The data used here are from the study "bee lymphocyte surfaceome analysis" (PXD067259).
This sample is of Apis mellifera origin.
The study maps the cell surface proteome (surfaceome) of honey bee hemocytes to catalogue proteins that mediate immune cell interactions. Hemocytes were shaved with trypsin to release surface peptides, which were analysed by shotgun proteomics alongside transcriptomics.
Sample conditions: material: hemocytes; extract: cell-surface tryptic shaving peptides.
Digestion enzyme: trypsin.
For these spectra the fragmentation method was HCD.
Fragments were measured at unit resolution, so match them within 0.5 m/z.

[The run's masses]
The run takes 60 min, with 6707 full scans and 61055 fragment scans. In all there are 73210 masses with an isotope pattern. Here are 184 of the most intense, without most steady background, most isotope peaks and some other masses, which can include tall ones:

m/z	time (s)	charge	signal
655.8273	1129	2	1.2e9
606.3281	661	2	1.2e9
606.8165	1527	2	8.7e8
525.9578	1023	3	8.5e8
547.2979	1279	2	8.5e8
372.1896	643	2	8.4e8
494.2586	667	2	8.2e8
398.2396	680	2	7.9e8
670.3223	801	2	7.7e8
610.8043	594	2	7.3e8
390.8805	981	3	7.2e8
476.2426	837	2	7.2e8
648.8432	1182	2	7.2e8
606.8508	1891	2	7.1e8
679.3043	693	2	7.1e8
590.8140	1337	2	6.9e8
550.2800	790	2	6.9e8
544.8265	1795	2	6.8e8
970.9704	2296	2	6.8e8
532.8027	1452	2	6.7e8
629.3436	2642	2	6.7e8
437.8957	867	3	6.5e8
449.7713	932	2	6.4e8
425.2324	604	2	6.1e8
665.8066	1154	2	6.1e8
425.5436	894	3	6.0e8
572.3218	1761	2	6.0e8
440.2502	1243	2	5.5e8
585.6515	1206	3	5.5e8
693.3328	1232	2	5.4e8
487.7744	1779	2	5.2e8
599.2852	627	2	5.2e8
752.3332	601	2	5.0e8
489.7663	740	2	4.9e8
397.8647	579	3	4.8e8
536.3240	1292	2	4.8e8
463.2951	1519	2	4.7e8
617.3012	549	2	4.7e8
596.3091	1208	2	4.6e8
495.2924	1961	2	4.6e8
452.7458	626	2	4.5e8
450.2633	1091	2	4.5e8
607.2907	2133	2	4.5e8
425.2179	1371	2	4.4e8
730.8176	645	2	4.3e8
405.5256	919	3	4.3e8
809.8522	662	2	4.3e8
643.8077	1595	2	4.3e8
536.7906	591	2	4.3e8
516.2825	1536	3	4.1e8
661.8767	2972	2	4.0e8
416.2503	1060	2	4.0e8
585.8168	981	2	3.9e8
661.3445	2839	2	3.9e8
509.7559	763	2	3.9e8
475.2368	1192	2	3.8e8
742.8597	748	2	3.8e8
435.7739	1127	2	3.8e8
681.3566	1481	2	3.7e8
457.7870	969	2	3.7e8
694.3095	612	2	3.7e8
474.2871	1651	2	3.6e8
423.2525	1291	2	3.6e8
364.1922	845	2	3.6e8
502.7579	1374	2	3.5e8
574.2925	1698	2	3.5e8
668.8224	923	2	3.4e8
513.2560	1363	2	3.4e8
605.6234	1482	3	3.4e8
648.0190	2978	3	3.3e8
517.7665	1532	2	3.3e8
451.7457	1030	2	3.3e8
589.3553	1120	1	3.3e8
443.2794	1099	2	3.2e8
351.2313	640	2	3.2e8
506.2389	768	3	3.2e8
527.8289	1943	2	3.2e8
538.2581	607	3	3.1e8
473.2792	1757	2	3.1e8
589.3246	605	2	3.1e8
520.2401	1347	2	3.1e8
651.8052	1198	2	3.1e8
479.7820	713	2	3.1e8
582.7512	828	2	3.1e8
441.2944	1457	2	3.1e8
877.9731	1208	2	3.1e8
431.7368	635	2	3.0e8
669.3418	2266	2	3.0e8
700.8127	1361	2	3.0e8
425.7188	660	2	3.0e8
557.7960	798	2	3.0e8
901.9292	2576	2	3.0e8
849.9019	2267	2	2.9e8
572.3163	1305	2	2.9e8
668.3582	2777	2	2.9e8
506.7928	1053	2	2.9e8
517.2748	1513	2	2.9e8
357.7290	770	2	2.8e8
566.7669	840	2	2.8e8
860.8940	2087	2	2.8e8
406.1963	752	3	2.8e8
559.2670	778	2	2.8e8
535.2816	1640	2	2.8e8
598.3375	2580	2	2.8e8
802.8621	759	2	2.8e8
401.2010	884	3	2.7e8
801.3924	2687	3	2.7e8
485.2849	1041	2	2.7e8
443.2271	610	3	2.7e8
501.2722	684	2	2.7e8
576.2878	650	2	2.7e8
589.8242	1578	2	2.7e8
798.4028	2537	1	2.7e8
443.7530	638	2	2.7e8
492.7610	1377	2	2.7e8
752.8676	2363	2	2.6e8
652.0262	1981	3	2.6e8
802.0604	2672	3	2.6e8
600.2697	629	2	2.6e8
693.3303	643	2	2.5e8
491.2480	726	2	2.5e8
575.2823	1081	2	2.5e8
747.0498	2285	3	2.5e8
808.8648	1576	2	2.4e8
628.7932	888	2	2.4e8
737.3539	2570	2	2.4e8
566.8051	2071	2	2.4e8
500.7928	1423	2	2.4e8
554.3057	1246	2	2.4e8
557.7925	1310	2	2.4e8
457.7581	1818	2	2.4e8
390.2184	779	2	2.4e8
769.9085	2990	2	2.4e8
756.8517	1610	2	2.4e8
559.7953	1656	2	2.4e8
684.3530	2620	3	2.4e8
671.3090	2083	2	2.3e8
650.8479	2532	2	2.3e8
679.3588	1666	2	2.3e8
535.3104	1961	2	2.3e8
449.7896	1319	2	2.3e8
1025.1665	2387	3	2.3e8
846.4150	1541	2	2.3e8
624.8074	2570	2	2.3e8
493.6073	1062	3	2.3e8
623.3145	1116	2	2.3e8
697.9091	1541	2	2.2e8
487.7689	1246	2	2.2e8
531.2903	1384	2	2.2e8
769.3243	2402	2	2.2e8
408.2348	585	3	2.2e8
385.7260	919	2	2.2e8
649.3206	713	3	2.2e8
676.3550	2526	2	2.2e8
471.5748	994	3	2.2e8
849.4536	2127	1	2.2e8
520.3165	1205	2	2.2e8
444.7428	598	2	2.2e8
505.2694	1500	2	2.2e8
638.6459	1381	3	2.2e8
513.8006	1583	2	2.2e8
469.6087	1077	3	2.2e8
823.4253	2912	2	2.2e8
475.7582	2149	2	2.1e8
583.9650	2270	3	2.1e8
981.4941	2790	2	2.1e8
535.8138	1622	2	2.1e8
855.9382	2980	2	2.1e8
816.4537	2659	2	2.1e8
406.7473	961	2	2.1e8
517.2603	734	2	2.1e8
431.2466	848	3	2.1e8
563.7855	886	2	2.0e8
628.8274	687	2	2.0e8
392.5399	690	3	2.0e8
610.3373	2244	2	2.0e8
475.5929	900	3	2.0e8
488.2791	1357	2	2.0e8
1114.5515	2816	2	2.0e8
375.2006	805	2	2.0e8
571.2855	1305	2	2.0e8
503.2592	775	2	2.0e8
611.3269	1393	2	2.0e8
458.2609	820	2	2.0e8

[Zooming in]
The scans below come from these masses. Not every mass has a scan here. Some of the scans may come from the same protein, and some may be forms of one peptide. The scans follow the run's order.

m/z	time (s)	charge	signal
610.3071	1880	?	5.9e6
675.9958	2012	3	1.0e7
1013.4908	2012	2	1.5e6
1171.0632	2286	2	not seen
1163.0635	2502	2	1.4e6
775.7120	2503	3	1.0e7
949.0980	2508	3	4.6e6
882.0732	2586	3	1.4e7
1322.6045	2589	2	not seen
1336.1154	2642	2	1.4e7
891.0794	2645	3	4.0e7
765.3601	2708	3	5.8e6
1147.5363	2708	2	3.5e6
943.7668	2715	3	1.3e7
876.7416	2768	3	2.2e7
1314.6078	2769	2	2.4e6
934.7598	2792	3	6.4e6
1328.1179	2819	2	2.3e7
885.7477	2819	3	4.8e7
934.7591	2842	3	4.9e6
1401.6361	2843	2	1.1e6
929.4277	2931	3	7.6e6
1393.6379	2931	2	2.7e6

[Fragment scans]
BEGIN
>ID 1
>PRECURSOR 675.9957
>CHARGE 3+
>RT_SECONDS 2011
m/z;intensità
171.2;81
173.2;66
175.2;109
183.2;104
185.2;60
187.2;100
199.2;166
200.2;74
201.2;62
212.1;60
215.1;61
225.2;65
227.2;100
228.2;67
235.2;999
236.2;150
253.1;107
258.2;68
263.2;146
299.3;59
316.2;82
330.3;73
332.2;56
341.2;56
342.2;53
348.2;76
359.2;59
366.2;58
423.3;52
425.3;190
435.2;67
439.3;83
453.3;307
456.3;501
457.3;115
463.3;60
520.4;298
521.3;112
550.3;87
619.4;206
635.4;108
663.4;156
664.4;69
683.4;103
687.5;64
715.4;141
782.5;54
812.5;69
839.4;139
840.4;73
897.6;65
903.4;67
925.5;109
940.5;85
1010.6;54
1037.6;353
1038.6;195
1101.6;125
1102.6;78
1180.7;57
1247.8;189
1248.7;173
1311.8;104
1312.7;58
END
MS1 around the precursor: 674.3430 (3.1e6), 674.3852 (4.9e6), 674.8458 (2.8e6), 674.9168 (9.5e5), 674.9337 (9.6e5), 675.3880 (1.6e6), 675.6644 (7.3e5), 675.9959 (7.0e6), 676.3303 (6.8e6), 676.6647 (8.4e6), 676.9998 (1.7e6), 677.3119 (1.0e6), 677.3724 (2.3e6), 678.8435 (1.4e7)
Best match: YVSLDHPIPTGYYPTM[Oxidation]R
Probability correct: 99%
Other possibilities: none close
Protein: Hexamerin 70b (Hex70b, Q6J4Q1)
Labelled peaks:
175.2,y1
423.3,y3
212.1,y3 2+
520.4,y4
683.4,y5
903.4,y7
1101.6,y9
1311.8,y11
782.5,y13 2+
263.2,b2
715.4,b6
812.5,b7
925.5,b8
1180.7,b11
332.2,b3-H2O
663.4,b12-H2O 2+
235.2,a2
550.3,a5
687.5,a6
521.3,y4 M+1
1102.6,y9 M+1
1312.7,y11 M+1

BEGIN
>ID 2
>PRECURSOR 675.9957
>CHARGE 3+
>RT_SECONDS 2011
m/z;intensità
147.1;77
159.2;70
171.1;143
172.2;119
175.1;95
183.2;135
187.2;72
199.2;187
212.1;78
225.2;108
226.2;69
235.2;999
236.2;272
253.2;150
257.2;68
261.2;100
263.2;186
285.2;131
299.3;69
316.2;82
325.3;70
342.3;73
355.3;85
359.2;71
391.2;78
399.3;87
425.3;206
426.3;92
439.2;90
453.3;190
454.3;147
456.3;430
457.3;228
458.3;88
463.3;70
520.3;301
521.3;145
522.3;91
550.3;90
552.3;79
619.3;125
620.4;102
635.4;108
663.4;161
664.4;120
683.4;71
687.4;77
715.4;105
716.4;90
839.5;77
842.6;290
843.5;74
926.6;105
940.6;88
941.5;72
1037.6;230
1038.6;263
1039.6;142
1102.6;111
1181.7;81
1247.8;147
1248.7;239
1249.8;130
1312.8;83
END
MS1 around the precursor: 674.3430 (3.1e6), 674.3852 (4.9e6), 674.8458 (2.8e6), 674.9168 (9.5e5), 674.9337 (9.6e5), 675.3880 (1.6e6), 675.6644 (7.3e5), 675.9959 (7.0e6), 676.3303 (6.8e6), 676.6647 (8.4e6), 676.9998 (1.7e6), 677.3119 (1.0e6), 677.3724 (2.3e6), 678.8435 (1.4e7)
Best match: YVSLDHPIPTGYYPTM[Oxidation]R
Probability correct: 45%
Other possibilities: none close
Protein: Hexamerin 70b (Hex70b, Q6J4Q1), if the peptide is right
Labelled peaks:
175.1,y1
212.1,y3 2+
520.3,y4
683.4,y5
342.3,y5 2+
263.2,b2
715.4,b6
926.6,b16 2+
663.4,b12-H2O 2+
235.2,a2
550.3,a5
687.4,a6

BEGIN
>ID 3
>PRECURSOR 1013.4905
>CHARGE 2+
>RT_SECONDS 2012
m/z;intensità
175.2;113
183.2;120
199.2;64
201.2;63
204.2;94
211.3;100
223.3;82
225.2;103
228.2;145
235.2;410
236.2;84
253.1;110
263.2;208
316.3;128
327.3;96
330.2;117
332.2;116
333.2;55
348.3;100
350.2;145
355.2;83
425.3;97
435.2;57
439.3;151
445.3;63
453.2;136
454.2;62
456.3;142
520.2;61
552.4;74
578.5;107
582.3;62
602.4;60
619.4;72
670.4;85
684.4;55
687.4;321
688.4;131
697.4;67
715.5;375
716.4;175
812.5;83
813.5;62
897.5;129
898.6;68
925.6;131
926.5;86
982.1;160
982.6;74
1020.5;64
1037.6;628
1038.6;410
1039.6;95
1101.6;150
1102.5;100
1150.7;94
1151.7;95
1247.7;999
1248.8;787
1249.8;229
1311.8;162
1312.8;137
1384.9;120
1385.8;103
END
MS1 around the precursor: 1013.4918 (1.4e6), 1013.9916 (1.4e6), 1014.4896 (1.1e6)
The same neutral mass as scan 1, in a different charge state and at about the same time. Recurring here: that scan's b2, b6, b7, b8, y1, y4, y9 and y11.
Best match: YVSLDHPIPTGYYPTM[Oxidation]R
Probability correct: 99%
Other possibilities: none close
Protein: Hexamerin 70b (Hex70b, Q6J4Q1)
Labelled peaks:
175.2,y1
520.2,y4
1101.6,y9
1311.8,y11
263.2,b2
350.2,b3
578.5,b5
715.5,b6
812.5,b7
925.6,b8
332.2,b3-H2O
445.3,b4-H2O
697.4,b6-H2O
235.2,a2
435.2,a4
687.4,a6
716.4,b6 M+1
926.5,b8 M+1
1102.5,y9 M+1
1312.8,y11 M+1

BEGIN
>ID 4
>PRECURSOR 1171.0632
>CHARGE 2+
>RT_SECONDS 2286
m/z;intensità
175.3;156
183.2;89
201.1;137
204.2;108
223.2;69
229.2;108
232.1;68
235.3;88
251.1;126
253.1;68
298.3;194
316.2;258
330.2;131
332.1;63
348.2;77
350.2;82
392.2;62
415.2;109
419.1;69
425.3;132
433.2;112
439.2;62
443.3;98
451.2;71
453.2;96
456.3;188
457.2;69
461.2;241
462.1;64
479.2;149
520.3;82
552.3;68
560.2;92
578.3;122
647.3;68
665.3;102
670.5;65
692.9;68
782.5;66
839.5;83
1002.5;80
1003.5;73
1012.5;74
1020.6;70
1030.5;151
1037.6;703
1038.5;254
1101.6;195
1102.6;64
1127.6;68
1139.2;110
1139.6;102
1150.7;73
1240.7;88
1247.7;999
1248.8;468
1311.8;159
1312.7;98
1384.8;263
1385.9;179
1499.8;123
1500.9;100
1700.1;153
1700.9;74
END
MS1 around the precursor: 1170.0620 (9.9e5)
Compared with scan 3, the neutral mass is about 315.15 Da heavier. Recurring here: that scan's y1, y4, y9 and y11. Shifted by that mass: scan 3's b2 to 578.3 (b5 here), b3 to 665.3 (b6 here), b6 to 1030.5 (b9 here), b7 to 1127.6 (b10 here), b8 to 1240.7 (b11 here).
Best match: EVSYVSLDHPIPTGYYPTM[Oxidation]R
Probability correct: 99%
Other possibilities: none close
Protein: Hexamerin 70b (Hex70b, Q6J4Q1)
Labelled peaks:
175.3,y1
520.3,y4
1101.6,y9
1311.8,y11
782.5,y13 2+
229.2,b2
316.2,b3
479.2,b4
578.3,b5
665.3,b6
1030.5,b9
1127.6,b10
1240.7,b11
298.3,b3-H2O
461.2,b4-H2O
560.2,b5-H2O
647.3,b6-H2O
1012.5,b9-H2O
201.1,a2
451.2,a4
1002.5,a9
462.1,b4-H2O M+1
1102.6,y9 M+1
1312.7,y11 M+1

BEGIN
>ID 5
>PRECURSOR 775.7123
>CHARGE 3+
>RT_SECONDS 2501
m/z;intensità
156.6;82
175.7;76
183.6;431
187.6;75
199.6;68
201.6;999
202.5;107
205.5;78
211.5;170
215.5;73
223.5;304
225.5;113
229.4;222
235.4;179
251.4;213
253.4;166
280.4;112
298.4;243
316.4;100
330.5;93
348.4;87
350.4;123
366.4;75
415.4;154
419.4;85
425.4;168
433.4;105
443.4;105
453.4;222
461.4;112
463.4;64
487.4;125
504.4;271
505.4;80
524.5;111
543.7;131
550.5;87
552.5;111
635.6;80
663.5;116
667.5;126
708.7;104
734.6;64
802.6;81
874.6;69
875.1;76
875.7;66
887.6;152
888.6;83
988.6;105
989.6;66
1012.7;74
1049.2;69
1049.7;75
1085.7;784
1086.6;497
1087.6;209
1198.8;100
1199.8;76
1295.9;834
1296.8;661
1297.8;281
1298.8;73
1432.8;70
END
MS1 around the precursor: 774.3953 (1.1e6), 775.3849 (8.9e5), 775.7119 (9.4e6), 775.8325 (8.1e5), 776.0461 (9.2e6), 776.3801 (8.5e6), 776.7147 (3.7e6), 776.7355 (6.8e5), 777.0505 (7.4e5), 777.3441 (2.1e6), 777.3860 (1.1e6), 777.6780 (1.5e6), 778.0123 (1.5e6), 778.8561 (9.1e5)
Compared with scan 4, this peptide measures about 16.00 Da lighter. Recurring here: that scan's b3. Shifted by that mass: scan 4's y4 to 504.4, y9 to 1085.7, y11 to 1295.9.
Best match: EVSYVSLDHPIPTGYYPTMR
Probability correct: 99%
Other possibilities: none close
Protein: Hexamerin 70b (Hex70b, Q6J4Q1)
Labelled peaks:
504.4,y4
667.5,y5
887.6,y7
988.6,y8
1085.7,y9
543.7,y9 2+
1198.8,y10
1295.9,y11
1432.8,y12
874.6,y15 2+
1049.2,y18 2+
316.4,b3
487.4,y4-NH3
461.4,b4-H2O
1012.7,b9-H2O
550.5,a5
505.4,y4 M+1
888.6,y7 M+1
989.6,y8 M+1
1086.6,y9 M+1
1199.8,y10 M+1
1296.8,y11 M+1

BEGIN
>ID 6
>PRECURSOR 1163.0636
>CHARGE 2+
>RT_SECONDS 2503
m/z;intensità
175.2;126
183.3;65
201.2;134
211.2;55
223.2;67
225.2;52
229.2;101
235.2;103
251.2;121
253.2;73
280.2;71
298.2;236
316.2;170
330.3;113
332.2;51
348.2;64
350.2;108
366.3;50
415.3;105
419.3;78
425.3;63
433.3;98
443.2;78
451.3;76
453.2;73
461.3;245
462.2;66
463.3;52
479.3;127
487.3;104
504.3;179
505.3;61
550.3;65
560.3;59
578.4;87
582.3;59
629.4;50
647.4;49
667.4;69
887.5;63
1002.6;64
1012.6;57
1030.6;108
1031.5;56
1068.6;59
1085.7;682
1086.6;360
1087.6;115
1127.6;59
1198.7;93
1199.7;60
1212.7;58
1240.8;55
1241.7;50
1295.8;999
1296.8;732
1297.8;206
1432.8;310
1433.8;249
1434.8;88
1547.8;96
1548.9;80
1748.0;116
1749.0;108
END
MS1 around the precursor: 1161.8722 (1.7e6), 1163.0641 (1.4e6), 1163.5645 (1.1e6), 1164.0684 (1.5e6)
The same neutral mass as scan 5, in a different charge state and at about the same time. The peaks in common include that scan's b3, y4, y5, y7, y9, y10, y11 and y12.
Best match: EVSYVSLDHPIPTGYYPTMR
Probability correct: 99%
Other possibilities: none close
Protein: Hexamerin 70b (Hex70b, Q6J4Q1)
Labelled peaks:
175.2,y1
504.3,y4
667.4,y5
887.5,y7
1085.7,y9
1198.7,y10
1295.8,y11
1432.8,y12
1547.8,y13
1748.0,y15
229.2,b2
316.2,b3
479.3,b4
578.4,b5
1030.6,b9
1127.6,b10
1240.8,b11
487.3,y4-NH3
1068.6,y9-NH3
211.2,b2-H2O
298.2,b3-H2O
461.3,b4-H2O
560.3,b5-H2O
647.4,b6-H2O
1012.6,b9-H2O
201.2,a2
451.3,a4
550.3,a5
1002.6,a9
1212.7,a11
462.2,b4-H2O M+1
505.3,y4 M+1
1031.5,b9 M+1
1086.6,y9 M+1
1199.7,y10 M+1
1241.7,b11 M+1
1296.8,y11 M+1
1433.8,y12 M+1
1548.9,y13 M+1
1749.0,y15 M+1

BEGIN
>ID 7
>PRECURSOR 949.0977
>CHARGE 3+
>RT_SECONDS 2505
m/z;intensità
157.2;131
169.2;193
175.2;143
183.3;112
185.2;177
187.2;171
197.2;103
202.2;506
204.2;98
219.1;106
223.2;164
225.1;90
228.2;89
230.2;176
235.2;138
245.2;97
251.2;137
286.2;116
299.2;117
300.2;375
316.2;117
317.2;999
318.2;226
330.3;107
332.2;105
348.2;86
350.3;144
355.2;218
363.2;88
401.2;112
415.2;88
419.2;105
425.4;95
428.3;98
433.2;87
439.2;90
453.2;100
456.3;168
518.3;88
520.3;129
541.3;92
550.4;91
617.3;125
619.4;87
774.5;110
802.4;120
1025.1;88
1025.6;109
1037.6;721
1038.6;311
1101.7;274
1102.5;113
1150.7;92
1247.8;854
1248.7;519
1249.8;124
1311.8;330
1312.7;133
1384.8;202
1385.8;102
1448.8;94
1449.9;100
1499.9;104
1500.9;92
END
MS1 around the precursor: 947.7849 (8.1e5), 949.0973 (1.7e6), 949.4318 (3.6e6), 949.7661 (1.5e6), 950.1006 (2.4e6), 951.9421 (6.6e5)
Relative to scan 4, the neutral mass is about 504.16 Da heavier. Shared peaks include that scan's y1, y4, y9 and y11.
Best match: SNDMGEVSYVSLDHPIPTGYYPTM[Oxidation]R
Probability correct: 85%
Other possibilities: none close
Protein: Hexamerin 70b (Hex70b, Q6J4Q1)
Labelled peaks:
175.2,y1
520.3,y4
1101.7,y9
1311.8,y11
1448.8,y12
202.2,b2
317.2,b3
157.2,y1-H2O
185.2,b2-NH3
299.2,b3-H2O
300.2,b3-NH3
617.3,b6-NH3
802.4,b8-H2O
1102.5,y9 M+1
1312.7,y11 M+1
1449.9,y12 M+1

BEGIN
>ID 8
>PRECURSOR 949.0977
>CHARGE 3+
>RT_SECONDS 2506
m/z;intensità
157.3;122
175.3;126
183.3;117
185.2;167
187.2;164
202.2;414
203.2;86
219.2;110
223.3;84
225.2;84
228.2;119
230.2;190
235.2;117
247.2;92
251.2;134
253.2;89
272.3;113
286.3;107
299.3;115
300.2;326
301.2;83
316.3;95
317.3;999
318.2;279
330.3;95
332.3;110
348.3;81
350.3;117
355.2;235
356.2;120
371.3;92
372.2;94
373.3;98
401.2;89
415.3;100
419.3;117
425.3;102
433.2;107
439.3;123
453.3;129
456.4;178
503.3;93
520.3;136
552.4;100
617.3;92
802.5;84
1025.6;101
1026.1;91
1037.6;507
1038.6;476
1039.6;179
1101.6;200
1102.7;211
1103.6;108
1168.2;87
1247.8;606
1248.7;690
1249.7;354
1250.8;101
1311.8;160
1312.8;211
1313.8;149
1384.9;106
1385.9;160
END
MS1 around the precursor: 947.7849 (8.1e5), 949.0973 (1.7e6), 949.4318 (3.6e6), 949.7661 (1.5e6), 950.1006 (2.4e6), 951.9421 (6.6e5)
The same precursor as scan 7 and at about the same time. Shared peaks include scan 7's b2, b3, y1, y4, y9 and y11.
Best match: SNDMGEVSYVSLDHPIPTGYYPTM[Oxidation]R
Probability correct: 75%
Other possibilities: none close
Protein: Hexamerin 70b (Hex70b, Q6J4Q1), if the peptide is right
Labelled peaks:
175.3,y1
520.3,y4
1101.6,y9
1311.8,y11
202.2,b2
317.3,b3
157.3,y1-H2O
299.3,b3-H2O
300.2,b3-NH3
617.3,b6-NH3
802.5,b8-H2O

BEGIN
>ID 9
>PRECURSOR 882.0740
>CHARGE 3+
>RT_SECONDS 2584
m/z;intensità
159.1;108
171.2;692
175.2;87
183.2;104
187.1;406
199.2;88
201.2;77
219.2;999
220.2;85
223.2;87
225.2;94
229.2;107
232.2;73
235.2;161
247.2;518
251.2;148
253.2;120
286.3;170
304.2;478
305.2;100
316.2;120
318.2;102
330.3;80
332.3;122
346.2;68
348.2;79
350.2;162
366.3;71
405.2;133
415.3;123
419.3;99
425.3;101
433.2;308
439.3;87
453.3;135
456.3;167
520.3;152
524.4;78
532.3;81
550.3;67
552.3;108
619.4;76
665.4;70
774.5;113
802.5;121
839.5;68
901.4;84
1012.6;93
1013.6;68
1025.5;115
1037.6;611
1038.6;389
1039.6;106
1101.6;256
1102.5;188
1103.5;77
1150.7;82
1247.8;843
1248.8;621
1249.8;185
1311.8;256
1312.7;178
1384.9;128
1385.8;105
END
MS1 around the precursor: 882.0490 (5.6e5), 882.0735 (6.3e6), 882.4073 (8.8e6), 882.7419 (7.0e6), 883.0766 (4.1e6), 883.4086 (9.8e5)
Relative to scan 7, this peptide measures about 201.07 Da lighter. Shared peaks include scan 7's y1, y4, y9 and y11.
Best match: DMGEVSYVSLDHPIPTGYYPTM[Oxidation]R
Probability correct: 90%
Other possibilities: none close
Protein: Hexamerin 70b (Hex70b, Q6J4Q1)
Labelled peaks:
175.2,y1
520.3,y4
1101.6,y9
1311.8,y11
247.2,b2
304.2,b3
433.2,b4
532.3,b5
619.4,b6
665.4,y5-H2O
229.2,b2-H2O
286.3,b3-H2O
219.2,a2
405.2,a4 or y3-H2O
1102.5,y9 M+1
1312.7,y11 M+1

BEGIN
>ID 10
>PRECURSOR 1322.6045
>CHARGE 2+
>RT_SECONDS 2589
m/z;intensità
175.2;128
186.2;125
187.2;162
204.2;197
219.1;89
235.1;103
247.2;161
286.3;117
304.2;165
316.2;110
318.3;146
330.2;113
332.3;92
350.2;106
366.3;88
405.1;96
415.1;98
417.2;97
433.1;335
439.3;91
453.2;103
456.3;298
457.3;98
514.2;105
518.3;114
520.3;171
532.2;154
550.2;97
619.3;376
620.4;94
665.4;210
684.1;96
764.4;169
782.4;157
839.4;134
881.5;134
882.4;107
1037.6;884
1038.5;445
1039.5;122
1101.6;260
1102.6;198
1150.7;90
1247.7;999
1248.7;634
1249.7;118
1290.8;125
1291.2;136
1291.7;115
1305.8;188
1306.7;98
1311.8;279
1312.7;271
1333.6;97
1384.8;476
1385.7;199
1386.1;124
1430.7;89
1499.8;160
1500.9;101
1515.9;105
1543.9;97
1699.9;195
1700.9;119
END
The same neutral mass as scan 9, at another charge and at about the same time. Recurring here: that scan's b3, b4, b5, b6, y1, y4, y9 and y11.
Best match: DMGEVSYVSLDHPIPTGYYPTM[Oxidation]R
Probability correct: 99%
Other possibilities: none close
Protein: Hexamerin 70b (Hex70b, Q6J4Q1)
Labelled peaks:
175.2,y1
520.3,y4
1101.6,y9
1311.8,y11
247.2,b2
304.2,b3
433.1,b4
532.2,b5
619.3,b6
782.4,b7
881.5,b8
1333.6,b12
1430.7,b13
1543.9,b14
665.4,y5-H2O
286.3,b3-H2O
415.1,b4-H2O
514.2,b5-H2O
764.4,b7-H2O
219.1,a2
620.4,b6 M+1
1102.6,y9 M+1
1312.7,y11 M+1

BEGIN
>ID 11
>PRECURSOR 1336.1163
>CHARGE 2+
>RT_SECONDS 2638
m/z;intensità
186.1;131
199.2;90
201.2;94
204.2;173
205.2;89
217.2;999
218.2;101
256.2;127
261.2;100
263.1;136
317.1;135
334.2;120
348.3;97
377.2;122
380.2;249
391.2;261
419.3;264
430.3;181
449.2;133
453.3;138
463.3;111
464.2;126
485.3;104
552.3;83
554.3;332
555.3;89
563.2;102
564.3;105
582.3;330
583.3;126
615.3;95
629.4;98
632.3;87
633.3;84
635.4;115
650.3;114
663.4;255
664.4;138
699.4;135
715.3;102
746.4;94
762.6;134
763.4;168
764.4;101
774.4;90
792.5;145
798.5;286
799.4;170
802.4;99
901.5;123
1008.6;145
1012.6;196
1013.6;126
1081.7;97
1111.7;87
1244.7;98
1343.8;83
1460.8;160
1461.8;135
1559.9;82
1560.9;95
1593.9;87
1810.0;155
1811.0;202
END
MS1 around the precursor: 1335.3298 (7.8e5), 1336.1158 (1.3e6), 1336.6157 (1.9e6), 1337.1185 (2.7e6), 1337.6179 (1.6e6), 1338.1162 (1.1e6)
Best match: LSNDM[Oxidation]GEVSYVSLDHPIPTGYYPT
Probability correct: 90%
Other possibilities: none close
Protein: Hexamerin 70b (Hex70b, Q6J4Q1)
Labelled peaks:
217.2,y2
380.2,y3
798.5,y7
1008.6,y9
1460.8,y13
1559.9,y14
1810.0,y16
201.2,b2
430.3,b4
763.4,b7
199.2,y2-H2O
582.3,y5-H2O
746.4,b7-NH3
583.3,y5-H2O M+1
764.4,b7 M+1
799.4,y7 M+1
1461.8,y13 M+1
1560.9,y14 M+1
1811.0,y16 M+1

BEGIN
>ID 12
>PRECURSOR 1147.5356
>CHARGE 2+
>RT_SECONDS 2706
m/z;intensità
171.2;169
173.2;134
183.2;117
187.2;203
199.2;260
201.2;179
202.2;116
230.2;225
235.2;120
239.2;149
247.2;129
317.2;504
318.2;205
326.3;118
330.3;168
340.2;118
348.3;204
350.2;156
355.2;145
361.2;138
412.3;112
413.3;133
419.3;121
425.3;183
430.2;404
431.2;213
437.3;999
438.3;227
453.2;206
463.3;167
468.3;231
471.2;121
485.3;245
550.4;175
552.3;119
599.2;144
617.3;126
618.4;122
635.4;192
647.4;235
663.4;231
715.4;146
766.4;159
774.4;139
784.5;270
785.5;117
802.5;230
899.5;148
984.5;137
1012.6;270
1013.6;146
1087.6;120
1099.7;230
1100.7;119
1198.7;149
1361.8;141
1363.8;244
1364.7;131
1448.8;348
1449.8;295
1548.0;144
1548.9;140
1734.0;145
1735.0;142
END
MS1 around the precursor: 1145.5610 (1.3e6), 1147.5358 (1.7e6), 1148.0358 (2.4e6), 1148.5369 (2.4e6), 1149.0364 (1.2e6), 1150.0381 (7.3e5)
Best match: LSNDMGEVSYVSLDHPIPTGY
Probability correct: 99%
Other possibilities: none close
Protein: Hexamerin 70b (Hex70b, Q6J4Q1)
Labelled peaks:
239.2,y2
340.2,y3
437.3,y4
550.4,y5
647.4,y6
784.5,y7
899.5,y8
1012.6,y9
1099.7,y10
1198.7,y11
1361.8,y12
1448.8,y13
1548.0,y14
774.4,y14 2+
1734.0,y16
201.2,b2
430.2,b4
618.4,b6
419.3,y4-H2O
766.4,y7-H2O
183.2,b2-H2O
412.3,b4-H2O
413.3,b4-NH3
173.2,a2
438.3,y4 M+1
785.5,y7 M+1
1013.6,y9 M+1
1100.7,y10 M+1
1449.8,y13 M+1
1548.9,y14 M+1
1735.0,y16 M+1

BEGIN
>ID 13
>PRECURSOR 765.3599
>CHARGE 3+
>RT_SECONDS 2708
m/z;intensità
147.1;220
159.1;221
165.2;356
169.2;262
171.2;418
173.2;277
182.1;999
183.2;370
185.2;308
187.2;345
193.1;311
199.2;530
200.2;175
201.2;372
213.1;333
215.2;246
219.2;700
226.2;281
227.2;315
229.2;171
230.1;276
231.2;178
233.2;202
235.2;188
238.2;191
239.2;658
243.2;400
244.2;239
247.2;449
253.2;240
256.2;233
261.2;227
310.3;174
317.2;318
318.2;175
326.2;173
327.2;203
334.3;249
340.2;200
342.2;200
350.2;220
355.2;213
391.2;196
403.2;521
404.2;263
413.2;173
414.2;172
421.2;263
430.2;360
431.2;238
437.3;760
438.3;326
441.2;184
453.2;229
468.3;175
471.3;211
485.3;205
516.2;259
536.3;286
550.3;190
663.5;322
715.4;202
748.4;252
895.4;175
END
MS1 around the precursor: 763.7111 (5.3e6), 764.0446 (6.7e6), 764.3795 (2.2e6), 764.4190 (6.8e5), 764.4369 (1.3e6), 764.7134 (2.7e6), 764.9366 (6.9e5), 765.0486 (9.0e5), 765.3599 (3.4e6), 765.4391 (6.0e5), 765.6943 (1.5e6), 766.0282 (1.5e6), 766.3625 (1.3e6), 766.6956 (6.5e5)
The same neutral mass as scan 12, at another charge and at about the same time. Recurring here: scan 12's b2, b4, y2, y3, y4 and y5.
Best match: LSNDMGEVSYVSLDHPIPTGY
Probability correct: 90%
Other possibilities: none close
Protein: Hexamerin 70b (Hex70b, Q6J4Q1)
Labelled peaks:
182.1,y1
239.2,y2
340.2,y3
437.3,y4
550.3,y5
201.2,b2
430.2,b4
413.2,b4-NH3
173.2,a2

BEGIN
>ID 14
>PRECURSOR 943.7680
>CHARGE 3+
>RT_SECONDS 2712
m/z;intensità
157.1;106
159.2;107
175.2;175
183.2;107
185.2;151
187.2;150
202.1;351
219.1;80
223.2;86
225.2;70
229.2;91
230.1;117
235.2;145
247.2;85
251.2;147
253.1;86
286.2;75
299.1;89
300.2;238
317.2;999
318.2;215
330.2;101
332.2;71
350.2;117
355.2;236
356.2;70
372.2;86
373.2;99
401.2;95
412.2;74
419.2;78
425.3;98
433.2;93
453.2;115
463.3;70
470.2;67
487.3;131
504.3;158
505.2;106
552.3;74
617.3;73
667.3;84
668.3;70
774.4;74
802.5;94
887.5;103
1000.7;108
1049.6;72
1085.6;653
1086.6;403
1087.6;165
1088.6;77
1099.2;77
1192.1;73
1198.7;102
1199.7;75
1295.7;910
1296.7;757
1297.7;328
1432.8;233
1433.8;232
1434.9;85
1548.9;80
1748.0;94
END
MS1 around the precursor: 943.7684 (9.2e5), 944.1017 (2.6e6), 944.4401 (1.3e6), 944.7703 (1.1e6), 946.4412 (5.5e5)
Against scan 7, the neutral mass is about 15.99 Da lighter. Shared peaks include scan 7's b2, b3 and y1. Moved by the same mass: scan 7's y4 to 504.3, y9 to 1085.6, y11 to 1295.7, y12 to 1432.8.
Best match: SNDMGEVSYVSLDHPIPTGYYPTMR
Probability correct: 99%
Other possibilities: none close
Protein: Hexamerin 70b (Hex70b, Q6J4Q1)
Labelled peaks:
175.2,y1
504.3,y4
667.3,y5
887.5,y7
1085.6,y9
1198.7,y10
1295.7,y11
1432.8,y12
774.4,y13 2+
1748.0,y15
202.1,b2
317.2,b3
159.2,b3 2+
1000.7,b19 2+
157.1,y1-H2O
185.2,b2-NH3
299.1,b3-H2O
300.2,b3-NH3
617.3,b6-NH3
802.5,b8-H2O
487.3,y4-NH3 or b5-H2O
1086.6,y9 M+1
1199.7,y10 M+1
1296.7,y11 M+1
1433.8,y12 M+1

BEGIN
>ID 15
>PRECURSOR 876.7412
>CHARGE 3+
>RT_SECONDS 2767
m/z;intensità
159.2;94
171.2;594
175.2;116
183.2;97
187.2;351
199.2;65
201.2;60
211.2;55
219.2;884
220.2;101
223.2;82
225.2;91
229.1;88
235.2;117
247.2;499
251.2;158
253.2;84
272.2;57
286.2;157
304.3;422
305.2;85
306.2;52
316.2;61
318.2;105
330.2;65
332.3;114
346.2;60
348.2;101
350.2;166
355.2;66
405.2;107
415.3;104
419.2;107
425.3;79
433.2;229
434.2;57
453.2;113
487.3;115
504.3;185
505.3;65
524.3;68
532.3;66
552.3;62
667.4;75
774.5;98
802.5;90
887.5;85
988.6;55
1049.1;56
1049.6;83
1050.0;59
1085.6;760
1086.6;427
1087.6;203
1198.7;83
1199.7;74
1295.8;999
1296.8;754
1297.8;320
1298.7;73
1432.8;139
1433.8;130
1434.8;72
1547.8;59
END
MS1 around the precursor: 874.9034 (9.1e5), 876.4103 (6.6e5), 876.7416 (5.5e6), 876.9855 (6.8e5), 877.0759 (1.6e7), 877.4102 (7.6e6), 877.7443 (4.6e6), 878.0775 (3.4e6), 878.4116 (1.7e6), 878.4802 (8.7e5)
Compared with scan 10, the neutral mass is about 15.99 Da lighter. Shared peaks include scan 10's b2, b3, b4, b5 and y1. Shifted by that mass: scan 10's y9 to 1085.6, y11 to 1295.8.
Best match: DMGEVSYVSLDHPIPTGYYPTMR
Probability correct: 99%
Other possibilities: none close
Protein: Hexamerin 70b (Hex70b, Q6J4Q1)
Labelled peaks:
175.2,y1
667.4,y5
887.5,y7
988.6,y8
1085.6,y9
1198.7,y10
1295.8,y11
1432.8,y12
1547.8,y13
774.5,y13 2+
1049.1,y18 2+
247.2,b2
304.3,b3
433.2,b4
532.3,b5
487.3,y4-NH3
229.1,b2-H2O
286.2,b3-H2O
415.3,b4-H2O
219.2,a2
405.2,a4
504.3,y4 or a5
434.2,b4 M+1
1086.6,y9 M+1
1199.7,y10 M+1
1296.8,y11 M+1
1433.8,y12 M+1

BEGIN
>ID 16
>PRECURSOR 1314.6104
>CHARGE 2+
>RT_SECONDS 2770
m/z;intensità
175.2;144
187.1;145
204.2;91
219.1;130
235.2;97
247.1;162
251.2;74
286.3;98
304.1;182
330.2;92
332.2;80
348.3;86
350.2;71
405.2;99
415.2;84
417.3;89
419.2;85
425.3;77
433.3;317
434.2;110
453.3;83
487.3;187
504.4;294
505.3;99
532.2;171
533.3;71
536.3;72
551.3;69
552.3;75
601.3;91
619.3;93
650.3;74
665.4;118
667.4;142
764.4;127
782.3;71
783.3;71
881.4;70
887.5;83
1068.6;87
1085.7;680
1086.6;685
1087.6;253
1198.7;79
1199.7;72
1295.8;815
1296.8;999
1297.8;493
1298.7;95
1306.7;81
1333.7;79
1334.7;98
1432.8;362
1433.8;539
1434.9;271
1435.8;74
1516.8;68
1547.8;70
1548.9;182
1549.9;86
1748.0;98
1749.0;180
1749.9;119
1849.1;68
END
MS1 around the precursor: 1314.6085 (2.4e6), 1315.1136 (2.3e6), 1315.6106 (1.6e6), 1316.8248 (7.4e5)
The same neutral mass as scan 15, in a different charge state and at about the same time. Shared peaks include scan 15's y1, y5, y7, y9, y10, y11, y12 and y13.
Best match: DMGEVSYVSLDHPIPTGYYPTMR
Probability correct: 99%
Other possibilities: none close
Protein: Hexamerin 70b (Hex70b, Q6J4Q1)
Labelled peaks:
175.2,y1
504.4,y4
667.4,y5
887.5,y7
1085.7,y9
1198.7,y10
1295.8,y11
1432.8,y12
1547.8,y13
1748.0,y15
247.1,b2
304.1,b3
433.3,b4
532.2,b5
619.3,b6
782.3,b7
881.4,b8
1333.7,b12
487.3,y4-NH3
650.3,y5-NH3
1068.6,y9-NH3
286.3,b3-H2O
415.2,b4-H2O
601.3,b6-H2O
764.4,b7-H2O
219.1,a2
405.2,a4
434.2,b4 M+1
505.3,y4 M+1
533.3,b5 M+1
1199.7,y10 M+1

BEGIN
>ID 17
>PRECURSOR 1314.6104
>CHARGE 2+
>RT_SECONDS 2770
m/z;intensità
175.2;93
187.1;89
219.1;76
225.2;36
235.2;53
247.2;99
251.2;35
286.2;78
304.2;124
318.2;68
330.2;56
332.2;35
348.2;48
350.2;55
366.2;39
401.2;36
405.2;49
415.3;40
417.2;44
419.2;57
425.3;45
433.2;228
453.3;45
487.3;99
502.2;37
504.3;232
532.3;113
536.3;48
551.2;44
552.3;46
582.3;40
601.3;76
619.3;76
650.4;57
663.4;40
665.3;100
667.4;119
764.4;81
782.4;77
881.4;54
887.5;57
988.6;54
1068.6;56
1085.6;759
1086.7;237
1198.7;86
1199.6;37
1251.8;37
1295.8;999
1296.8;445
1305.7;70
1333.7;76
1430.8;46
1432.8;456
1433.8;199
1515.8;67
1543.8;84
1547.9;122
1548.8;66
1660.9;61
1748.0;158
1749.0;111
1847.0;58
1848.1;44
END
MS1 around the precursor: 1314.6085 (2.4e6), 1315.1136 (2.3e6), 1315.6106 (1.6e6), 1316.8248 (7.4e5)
Same precursor as scan 16 and at about the same time. Recurring here: scan 16's y5, y7, y9, y10, y11, y12, y13 and y15.
Best match: DMGEVSYVSLDHPIPTGYYPTMR
Probability correct: 99%
Other possibilities: none close
Protein: Hexamerin 70b (Hex70b, Q6J4Q1)
Labelled peaks:
175.2,y1
504.3,y4
667.4,y5
887.5,y7
988.6,y8
1085.6,y9
1198.7,y10
1295.8,y11
1432.8,y12
1547.9,y13
1660.9,y14
1748.0,y15
1847.0,y16
247.2,b2
304.2,b3
433.2,b4
532.3,b5
619.3,b6
782.4,b7
881.4,b8
1333.7,b12
1430.8,b13
1543.8,b14
487.3,y4-NH3
650.4,y5-NH3
1068.6,y9-NH3
286.2,b3-H2O
415.3,b4-H2O
601.3,b6-H2O
764.4,b7-H2O
219.1,a2
405.2,a4
1515.8,a14
1086.7,y9 M+1
1199.6,y10 M+1
1296.8,y11 M+1
1433.8,y12 M+1
1548.8,y13 M+1
1749.0,y15 M+1
1848.1,y16 M+1

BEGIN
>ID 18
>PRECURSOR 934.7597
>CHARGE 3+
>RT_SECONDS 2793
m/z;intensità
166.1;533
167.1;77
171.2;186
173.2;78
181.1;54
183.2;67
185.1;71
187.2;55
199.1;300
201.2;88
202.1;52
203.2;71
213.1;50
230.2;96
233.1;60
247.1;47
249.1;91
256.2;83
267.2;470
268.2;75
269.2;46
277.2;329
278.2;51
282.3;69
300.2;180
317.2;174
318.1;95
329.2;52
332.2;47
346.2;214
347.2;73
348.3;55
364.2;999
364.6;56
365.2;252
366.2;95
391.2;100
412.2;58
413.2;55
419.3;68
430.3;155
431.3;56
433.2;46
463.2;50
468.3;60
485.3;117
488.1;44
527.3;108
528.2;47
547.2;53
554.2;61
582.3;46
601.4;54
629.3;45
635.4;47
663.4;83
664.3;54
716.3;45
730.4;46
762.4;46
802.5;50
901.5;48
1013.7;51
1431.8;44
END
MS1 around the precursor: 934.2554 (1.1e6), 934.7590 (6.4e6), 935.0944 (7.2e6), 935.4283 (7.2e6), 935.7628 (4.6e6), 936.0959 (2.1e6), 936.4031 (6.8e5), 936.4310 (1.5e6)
Best match: LSNDMGEVSYVSLDHPIPTGYYPTM[Oxidation]
Probability correct: 90%
Other possibilities: none close
Protein: Hexamerin 70b (Hex70b, Q6J4Q1)
Labelled peaks:
166.1,y1
267.2,y2
364.2,y3
527.3,y4
201.2,b2
430.3,b4
249.1,y2-H2O
346.2,y3-H2O
183.2,b2-H2O
412.2,b4-H2O
173.2,a2
431.3,b4 M+1
528.2,y4 M+1

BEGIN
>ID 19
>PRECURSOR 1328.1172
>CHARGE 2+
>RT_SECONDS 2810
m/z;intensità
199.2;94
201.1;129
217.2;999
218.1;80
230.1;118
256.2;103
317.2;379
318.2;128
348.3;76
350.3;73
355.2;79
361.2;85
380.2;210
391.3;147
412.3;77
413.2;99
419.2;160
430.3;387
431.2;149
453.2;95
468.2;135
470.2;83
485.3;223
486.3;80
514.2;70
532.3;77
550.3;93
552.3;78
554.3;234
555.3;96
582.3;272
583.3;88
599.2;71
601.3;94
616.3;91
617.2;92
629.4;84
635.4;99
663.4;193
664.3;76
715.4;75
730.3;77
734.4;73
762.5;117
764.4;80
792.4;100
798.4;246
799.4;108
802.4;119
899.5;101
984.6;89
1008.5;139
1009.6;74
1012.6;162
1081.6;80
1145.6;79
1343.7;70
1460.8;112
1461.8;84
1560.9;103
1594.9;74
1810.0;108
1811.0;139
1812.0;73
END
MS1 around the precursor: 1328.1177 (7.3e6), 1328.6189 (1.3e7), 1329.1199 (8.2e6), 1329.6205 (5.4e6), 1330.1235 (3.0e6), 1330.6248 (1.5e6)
Against scan 11, this peptide measures about 16.00 Da lighter. Shared peaks include that scan's b2, b4, y2, y3, y7, y9, y13 and y16.
Best match: LSNDMGEVSYVSLDHPIPTGYYPT
Probability correct: 90%
Other possibilities: none close
Protein: Hexamerin 70b (Hex70b, Q6J4Q1)
Labelled peaks:
217.2,y2
380.2,y3
798.4,y7
1008.5,y9
1145.6,y10
1460.8,y13
1810.0,y16
201.1,b2
430.3,b4
199.2,y2-H2O
582.3,y5-H2O
412.3,b4-H2O
413.2,b4-NH3
601.3,b6-NH3
730.3,b7-NH3
431.2,b4 M+1
583.3,y5-H2O M+1
799.4,y7 M+1
1009.6,y9 M+1
1461.8,y13 M+1
1811.0,y16 M+1

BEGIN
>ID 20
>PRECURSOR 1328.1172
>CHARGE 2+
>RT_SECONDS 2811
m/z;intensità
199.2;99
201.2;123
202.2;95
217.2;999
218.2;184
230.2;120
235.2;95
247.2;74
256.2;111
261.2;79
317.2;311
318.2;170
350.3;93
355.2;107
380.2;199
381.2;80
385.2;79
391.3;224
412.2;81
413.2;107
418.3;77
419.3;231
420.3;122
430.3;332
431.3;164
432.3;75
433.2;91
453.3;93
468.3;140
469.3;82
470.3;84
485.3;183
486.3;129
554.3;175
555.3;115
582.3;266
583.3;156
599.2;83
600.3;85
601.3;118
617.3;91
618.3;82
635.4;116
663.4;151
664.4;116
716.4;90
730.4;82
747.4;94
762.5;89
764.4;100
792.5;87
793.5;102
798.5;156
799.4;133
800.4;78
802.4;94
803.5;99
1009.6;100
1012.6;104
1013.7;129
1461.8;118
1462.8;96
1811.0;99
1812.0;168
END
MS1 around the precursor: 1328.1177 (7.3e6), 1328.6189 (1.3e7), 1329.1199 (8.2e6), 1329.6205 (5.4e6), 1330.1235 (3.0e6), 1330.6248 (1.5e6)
The same precursor as scan 19 and at about the same time. Recurring here: that scan's b2, b4, y2, y3 and y7.
Best match: LSNDMGEVSYVSLDHPIPTGYYPT
Probability correct: 90%
Other possibilities: none close
Protein: Hexamerin 70b (Hex70b, Q6J4Q1)
Labelled peaks:
217.2,y2
380.2,y3
798.5,y7
201.2,b2
430.3,b4
618.3,b6
747.4,b7
199.2,y2-H2O
582.3,y5-H2O
412.2,b4-H2O
413.2,b4-NH3
601.3,b6-NH3
730.4,b7-NH3
600.3,b6-H2O or y5

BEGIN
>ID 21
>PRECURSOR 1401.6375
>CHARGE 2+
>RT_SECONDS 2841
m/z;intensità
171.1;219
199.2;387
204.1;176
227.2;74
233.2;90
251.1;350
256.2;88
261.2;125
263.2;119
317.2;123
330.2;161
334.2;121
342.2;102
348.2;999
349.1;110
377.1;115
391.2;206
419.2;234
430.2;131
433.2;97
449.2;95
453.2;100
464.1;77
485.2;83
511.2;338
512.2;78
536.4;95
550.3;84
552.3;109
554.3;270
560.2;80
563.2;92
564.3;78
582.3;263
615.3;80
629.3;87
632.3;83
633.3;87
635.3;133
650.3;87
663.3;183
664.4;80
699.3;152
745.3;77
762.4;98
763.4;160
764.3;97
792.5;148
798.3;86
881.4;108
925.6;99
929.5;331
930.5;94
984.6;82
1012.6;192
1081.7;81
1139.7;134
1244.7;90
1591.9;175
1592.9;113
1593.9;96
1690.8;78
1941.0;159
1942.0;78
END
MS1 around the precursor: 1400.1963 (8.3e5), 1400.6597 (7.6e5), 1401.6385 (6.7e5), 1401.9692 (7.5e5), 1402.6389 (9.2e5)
Against scan 11, this peptide measures about 131.04 Da heavier. Recurring here: that scan's b4 and b7. Shifted by that mass: scan 11's y2 to 348.2 (y3 here), y3 to 511.2 (y4 here), y7 to 929.5 (y8 here), y9 to 1139.7 (y10 here), y13 to 1591.9 (y14 here).
Best match: LSNDM[Oxidation]GEVSYVSLDHPIPTGYYPTM
Probability correct: 90%
Other possibilities: none close
Protein: Hexamerin 70b (Hex70b, Q6J4Q1)
Labelled peaks:
251.1,y2
348.2,y3
511.2,y4
929.5,y8
1139.7,y10
1591.9,y14
1690.8,y15
1941.0,y17
1244.7,y22 2+
430.2,b4
763.4,b7
233.2,y2-H2O
330.2,y3-H2O
560.2,b5-NH3
745.3,b7-H2O
512.2,y4 M+1
764.3,b7 M+1
930.5,y8 M+1
1592.9,y14 M+1
1942.0,y17 M+1

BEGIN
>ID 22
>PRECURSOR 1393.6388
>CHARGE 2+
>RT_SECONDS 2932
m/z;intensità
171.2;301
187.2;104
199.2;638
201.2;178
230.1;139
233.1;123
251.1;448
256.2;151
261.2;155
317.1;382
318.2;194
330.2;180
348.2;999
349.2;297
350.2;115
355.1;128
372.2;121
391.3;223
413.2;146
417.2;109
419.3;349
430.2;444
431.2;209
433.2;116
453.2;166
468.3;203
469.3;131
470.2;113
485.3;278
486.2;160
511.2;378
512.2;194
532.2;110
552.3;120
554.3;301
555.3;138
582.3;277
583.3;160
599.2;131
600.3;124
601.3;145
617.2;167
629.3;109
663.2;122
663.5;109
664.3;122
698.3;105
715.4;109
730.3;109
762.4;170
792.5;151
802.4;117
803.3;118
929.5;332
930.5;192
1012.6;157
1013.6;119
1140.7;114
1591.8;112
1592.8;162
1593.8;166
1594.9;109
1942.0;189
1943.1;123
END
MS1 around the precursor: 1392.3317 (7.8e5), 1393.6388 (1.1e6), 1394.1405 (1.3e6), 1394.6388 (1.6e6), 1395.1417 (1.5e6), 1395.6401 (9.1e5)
Relative to scan 18, this peptide measures about 15.99 Da lighter. Recurring here: that scan's b2 and b4. Shifted by that mass: that scan's y2 to 251.1, y3 to 348.2, y4 to 511.2.
Best match: LSNDMGEVSYVSLDHPIPTGYYPTM
Probability correct: 90%
Other possibilities: none close
Protein: Hexamerin 70b (Hex70b, Q6J4Q1)
Labelled peaks:
251.1,y2
348.2,y3
511.2,y4
929.5,y8
1591.8,y14
201.2,b2
430.2,b4
233.1,y2-H2O
330.2,y3-H2O
413.2,b4-NH3
601.3,b6-NH3
730.3,b7-NH3
930.5,y8 M+1

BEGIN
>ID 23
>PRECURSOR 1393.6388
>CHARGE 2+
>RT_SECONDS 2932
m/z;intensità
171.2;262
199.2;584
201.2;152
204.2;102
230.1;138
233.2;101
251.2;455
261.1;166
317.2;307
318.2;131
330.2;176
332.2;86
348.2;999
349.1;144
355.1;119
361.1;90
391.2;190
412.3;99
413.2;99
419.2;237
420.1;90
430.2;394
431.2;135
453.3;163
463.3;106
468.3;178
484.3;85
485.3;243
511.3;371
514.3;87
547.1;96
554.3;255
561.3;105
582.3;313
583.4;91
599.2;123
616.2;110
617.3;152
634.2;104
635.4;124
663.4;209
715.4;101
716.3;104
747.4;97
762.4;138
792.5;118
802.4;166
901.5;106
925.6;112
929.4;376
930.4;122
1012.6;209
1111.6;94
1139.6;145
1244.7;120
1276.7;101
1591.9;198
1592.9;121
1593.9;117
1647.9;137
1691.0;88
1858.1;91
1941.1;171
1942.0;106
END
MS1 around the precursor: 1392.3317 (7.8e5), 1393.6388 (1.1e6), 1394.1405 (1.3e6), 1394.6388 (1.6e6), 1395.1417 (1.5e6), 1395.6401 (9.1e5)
Same precursor as scan 22 and at about the same time. Recurring here: scan 22's b2, b4, y2, y3, y4, y8 and y14.
Best match: LSNDMGEVSYVSLDHPIPTGYYPTM
Probability correct: 99%
Other possibilities: none close
Protein: Hexamerin 70b (Hex70b, Q6J4Q1)
Labelled peaks:
251.2,y2
348.2,y3
511.3,y4
929.4,y8
1139.6,y10
1276.7,y11
1591.9,y14
1691.0,y15
1941.1,y17
201.2,b2
430.2,b4
561.3,b5
747.4,b7
1647.9,b15
1858.1,b17
233.2,y2-H2O
330.2,y3-H2O
412.3,b4-H2O
431.2,b4 M+1
930.4,y8 M+1
1592.9,y14 M+1
1942.0,y17 M+1

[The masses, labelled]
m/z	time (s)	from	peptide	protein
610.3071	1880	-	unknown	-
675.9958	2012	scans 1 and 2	YVSLDHPIPTGYYPTM[Oxidation]R	Hex70b
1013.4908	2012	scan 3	YVSLDHPIPTGYYPTM[Oxidation]R	Hex70b
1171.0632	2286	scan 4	EVSYVSLDHPIPTGYYPTM[Oxidation]R	Hex70b
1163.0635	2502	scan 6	EVSYVSLDHPIPTGYYPTMR	Hex70b
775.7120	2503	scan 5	EVSYVSLDHPIPTGYYPTMR	Hex70b
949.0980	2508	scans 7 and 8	SNDMGEVSYVSLDHPIPTGYYPTM[Oxidation]R	Hex70b
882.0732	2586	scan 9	DMGEVSYVSLDHPIPTGYYPTM[Oxidation]R	Hex70b
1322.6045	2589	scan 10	DMGEVSYVSLDHPIPTGYYPTM[Oxidation]R	Hex70b
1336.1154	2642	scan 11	LSNDM[Oxidation]GEVSYVSLDHPIPTGYYPT	Hex70b
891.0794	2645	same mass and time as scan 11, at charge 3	LSNDM[Oxidation]GEVSYVSLDHPIPTGYYPT	Hex70b
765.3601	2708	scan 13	LSNDMGEVSYVSLDHPIPTGY	Hex70b
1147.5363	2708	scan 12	LSNDMGEVSYVSLDHPIPTGY	Hex70b
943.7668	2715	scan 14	SNDMGEVSYVSLDHPIPTGYYPTMR	Hex70b
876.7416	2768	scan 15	DMGEVSYVSLDHPIPTGYYPTMR	Hex70b
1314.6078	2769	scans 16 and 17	DMGEVSYVSLDHPIPTGYYPTMR	Hex70b
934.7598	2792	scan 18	LSNDMGEVSYVSLDHPIPTGYYPTM[Oxidation]	Hex70b
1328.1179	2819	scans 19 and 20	LSNDMGEVSYVSLDHPIPTGYYPT	Hex70b
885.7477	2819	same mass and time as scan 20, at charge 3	LSNDMGEVSYVSLDHPIPTGYYPT	Hex70b
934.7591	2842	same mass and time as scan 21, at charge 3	LSNDM[Oxidation]GEVSYVSLDHPIPTGYYPTM	Hex70b
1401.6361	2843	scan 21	LSNDM[Oxidation]GEVSYVSLDHPIPTGYYPTM	Hex70b
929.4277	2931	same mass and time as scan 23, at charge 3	LSNDMGEVSYVSLDHPIPTGYYPTM	Hex70b
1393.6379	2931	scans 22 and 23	LSNDMGEVSYVSLDHPIPTGYYPTM	Hex70b

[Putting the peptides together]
- Scans 1, 3, 4, 5, 6, 7, 9, 10, 11, 12, 13, 14, 15, 16, 17, 18, 19, 20, 21, 22 and 23: 7 peptides of Hexamerin 70b (Hex70b, Q6J4Q1). These scans cover residues 274-299 of its 683 residues. Scans 2 and 8 may belong here too.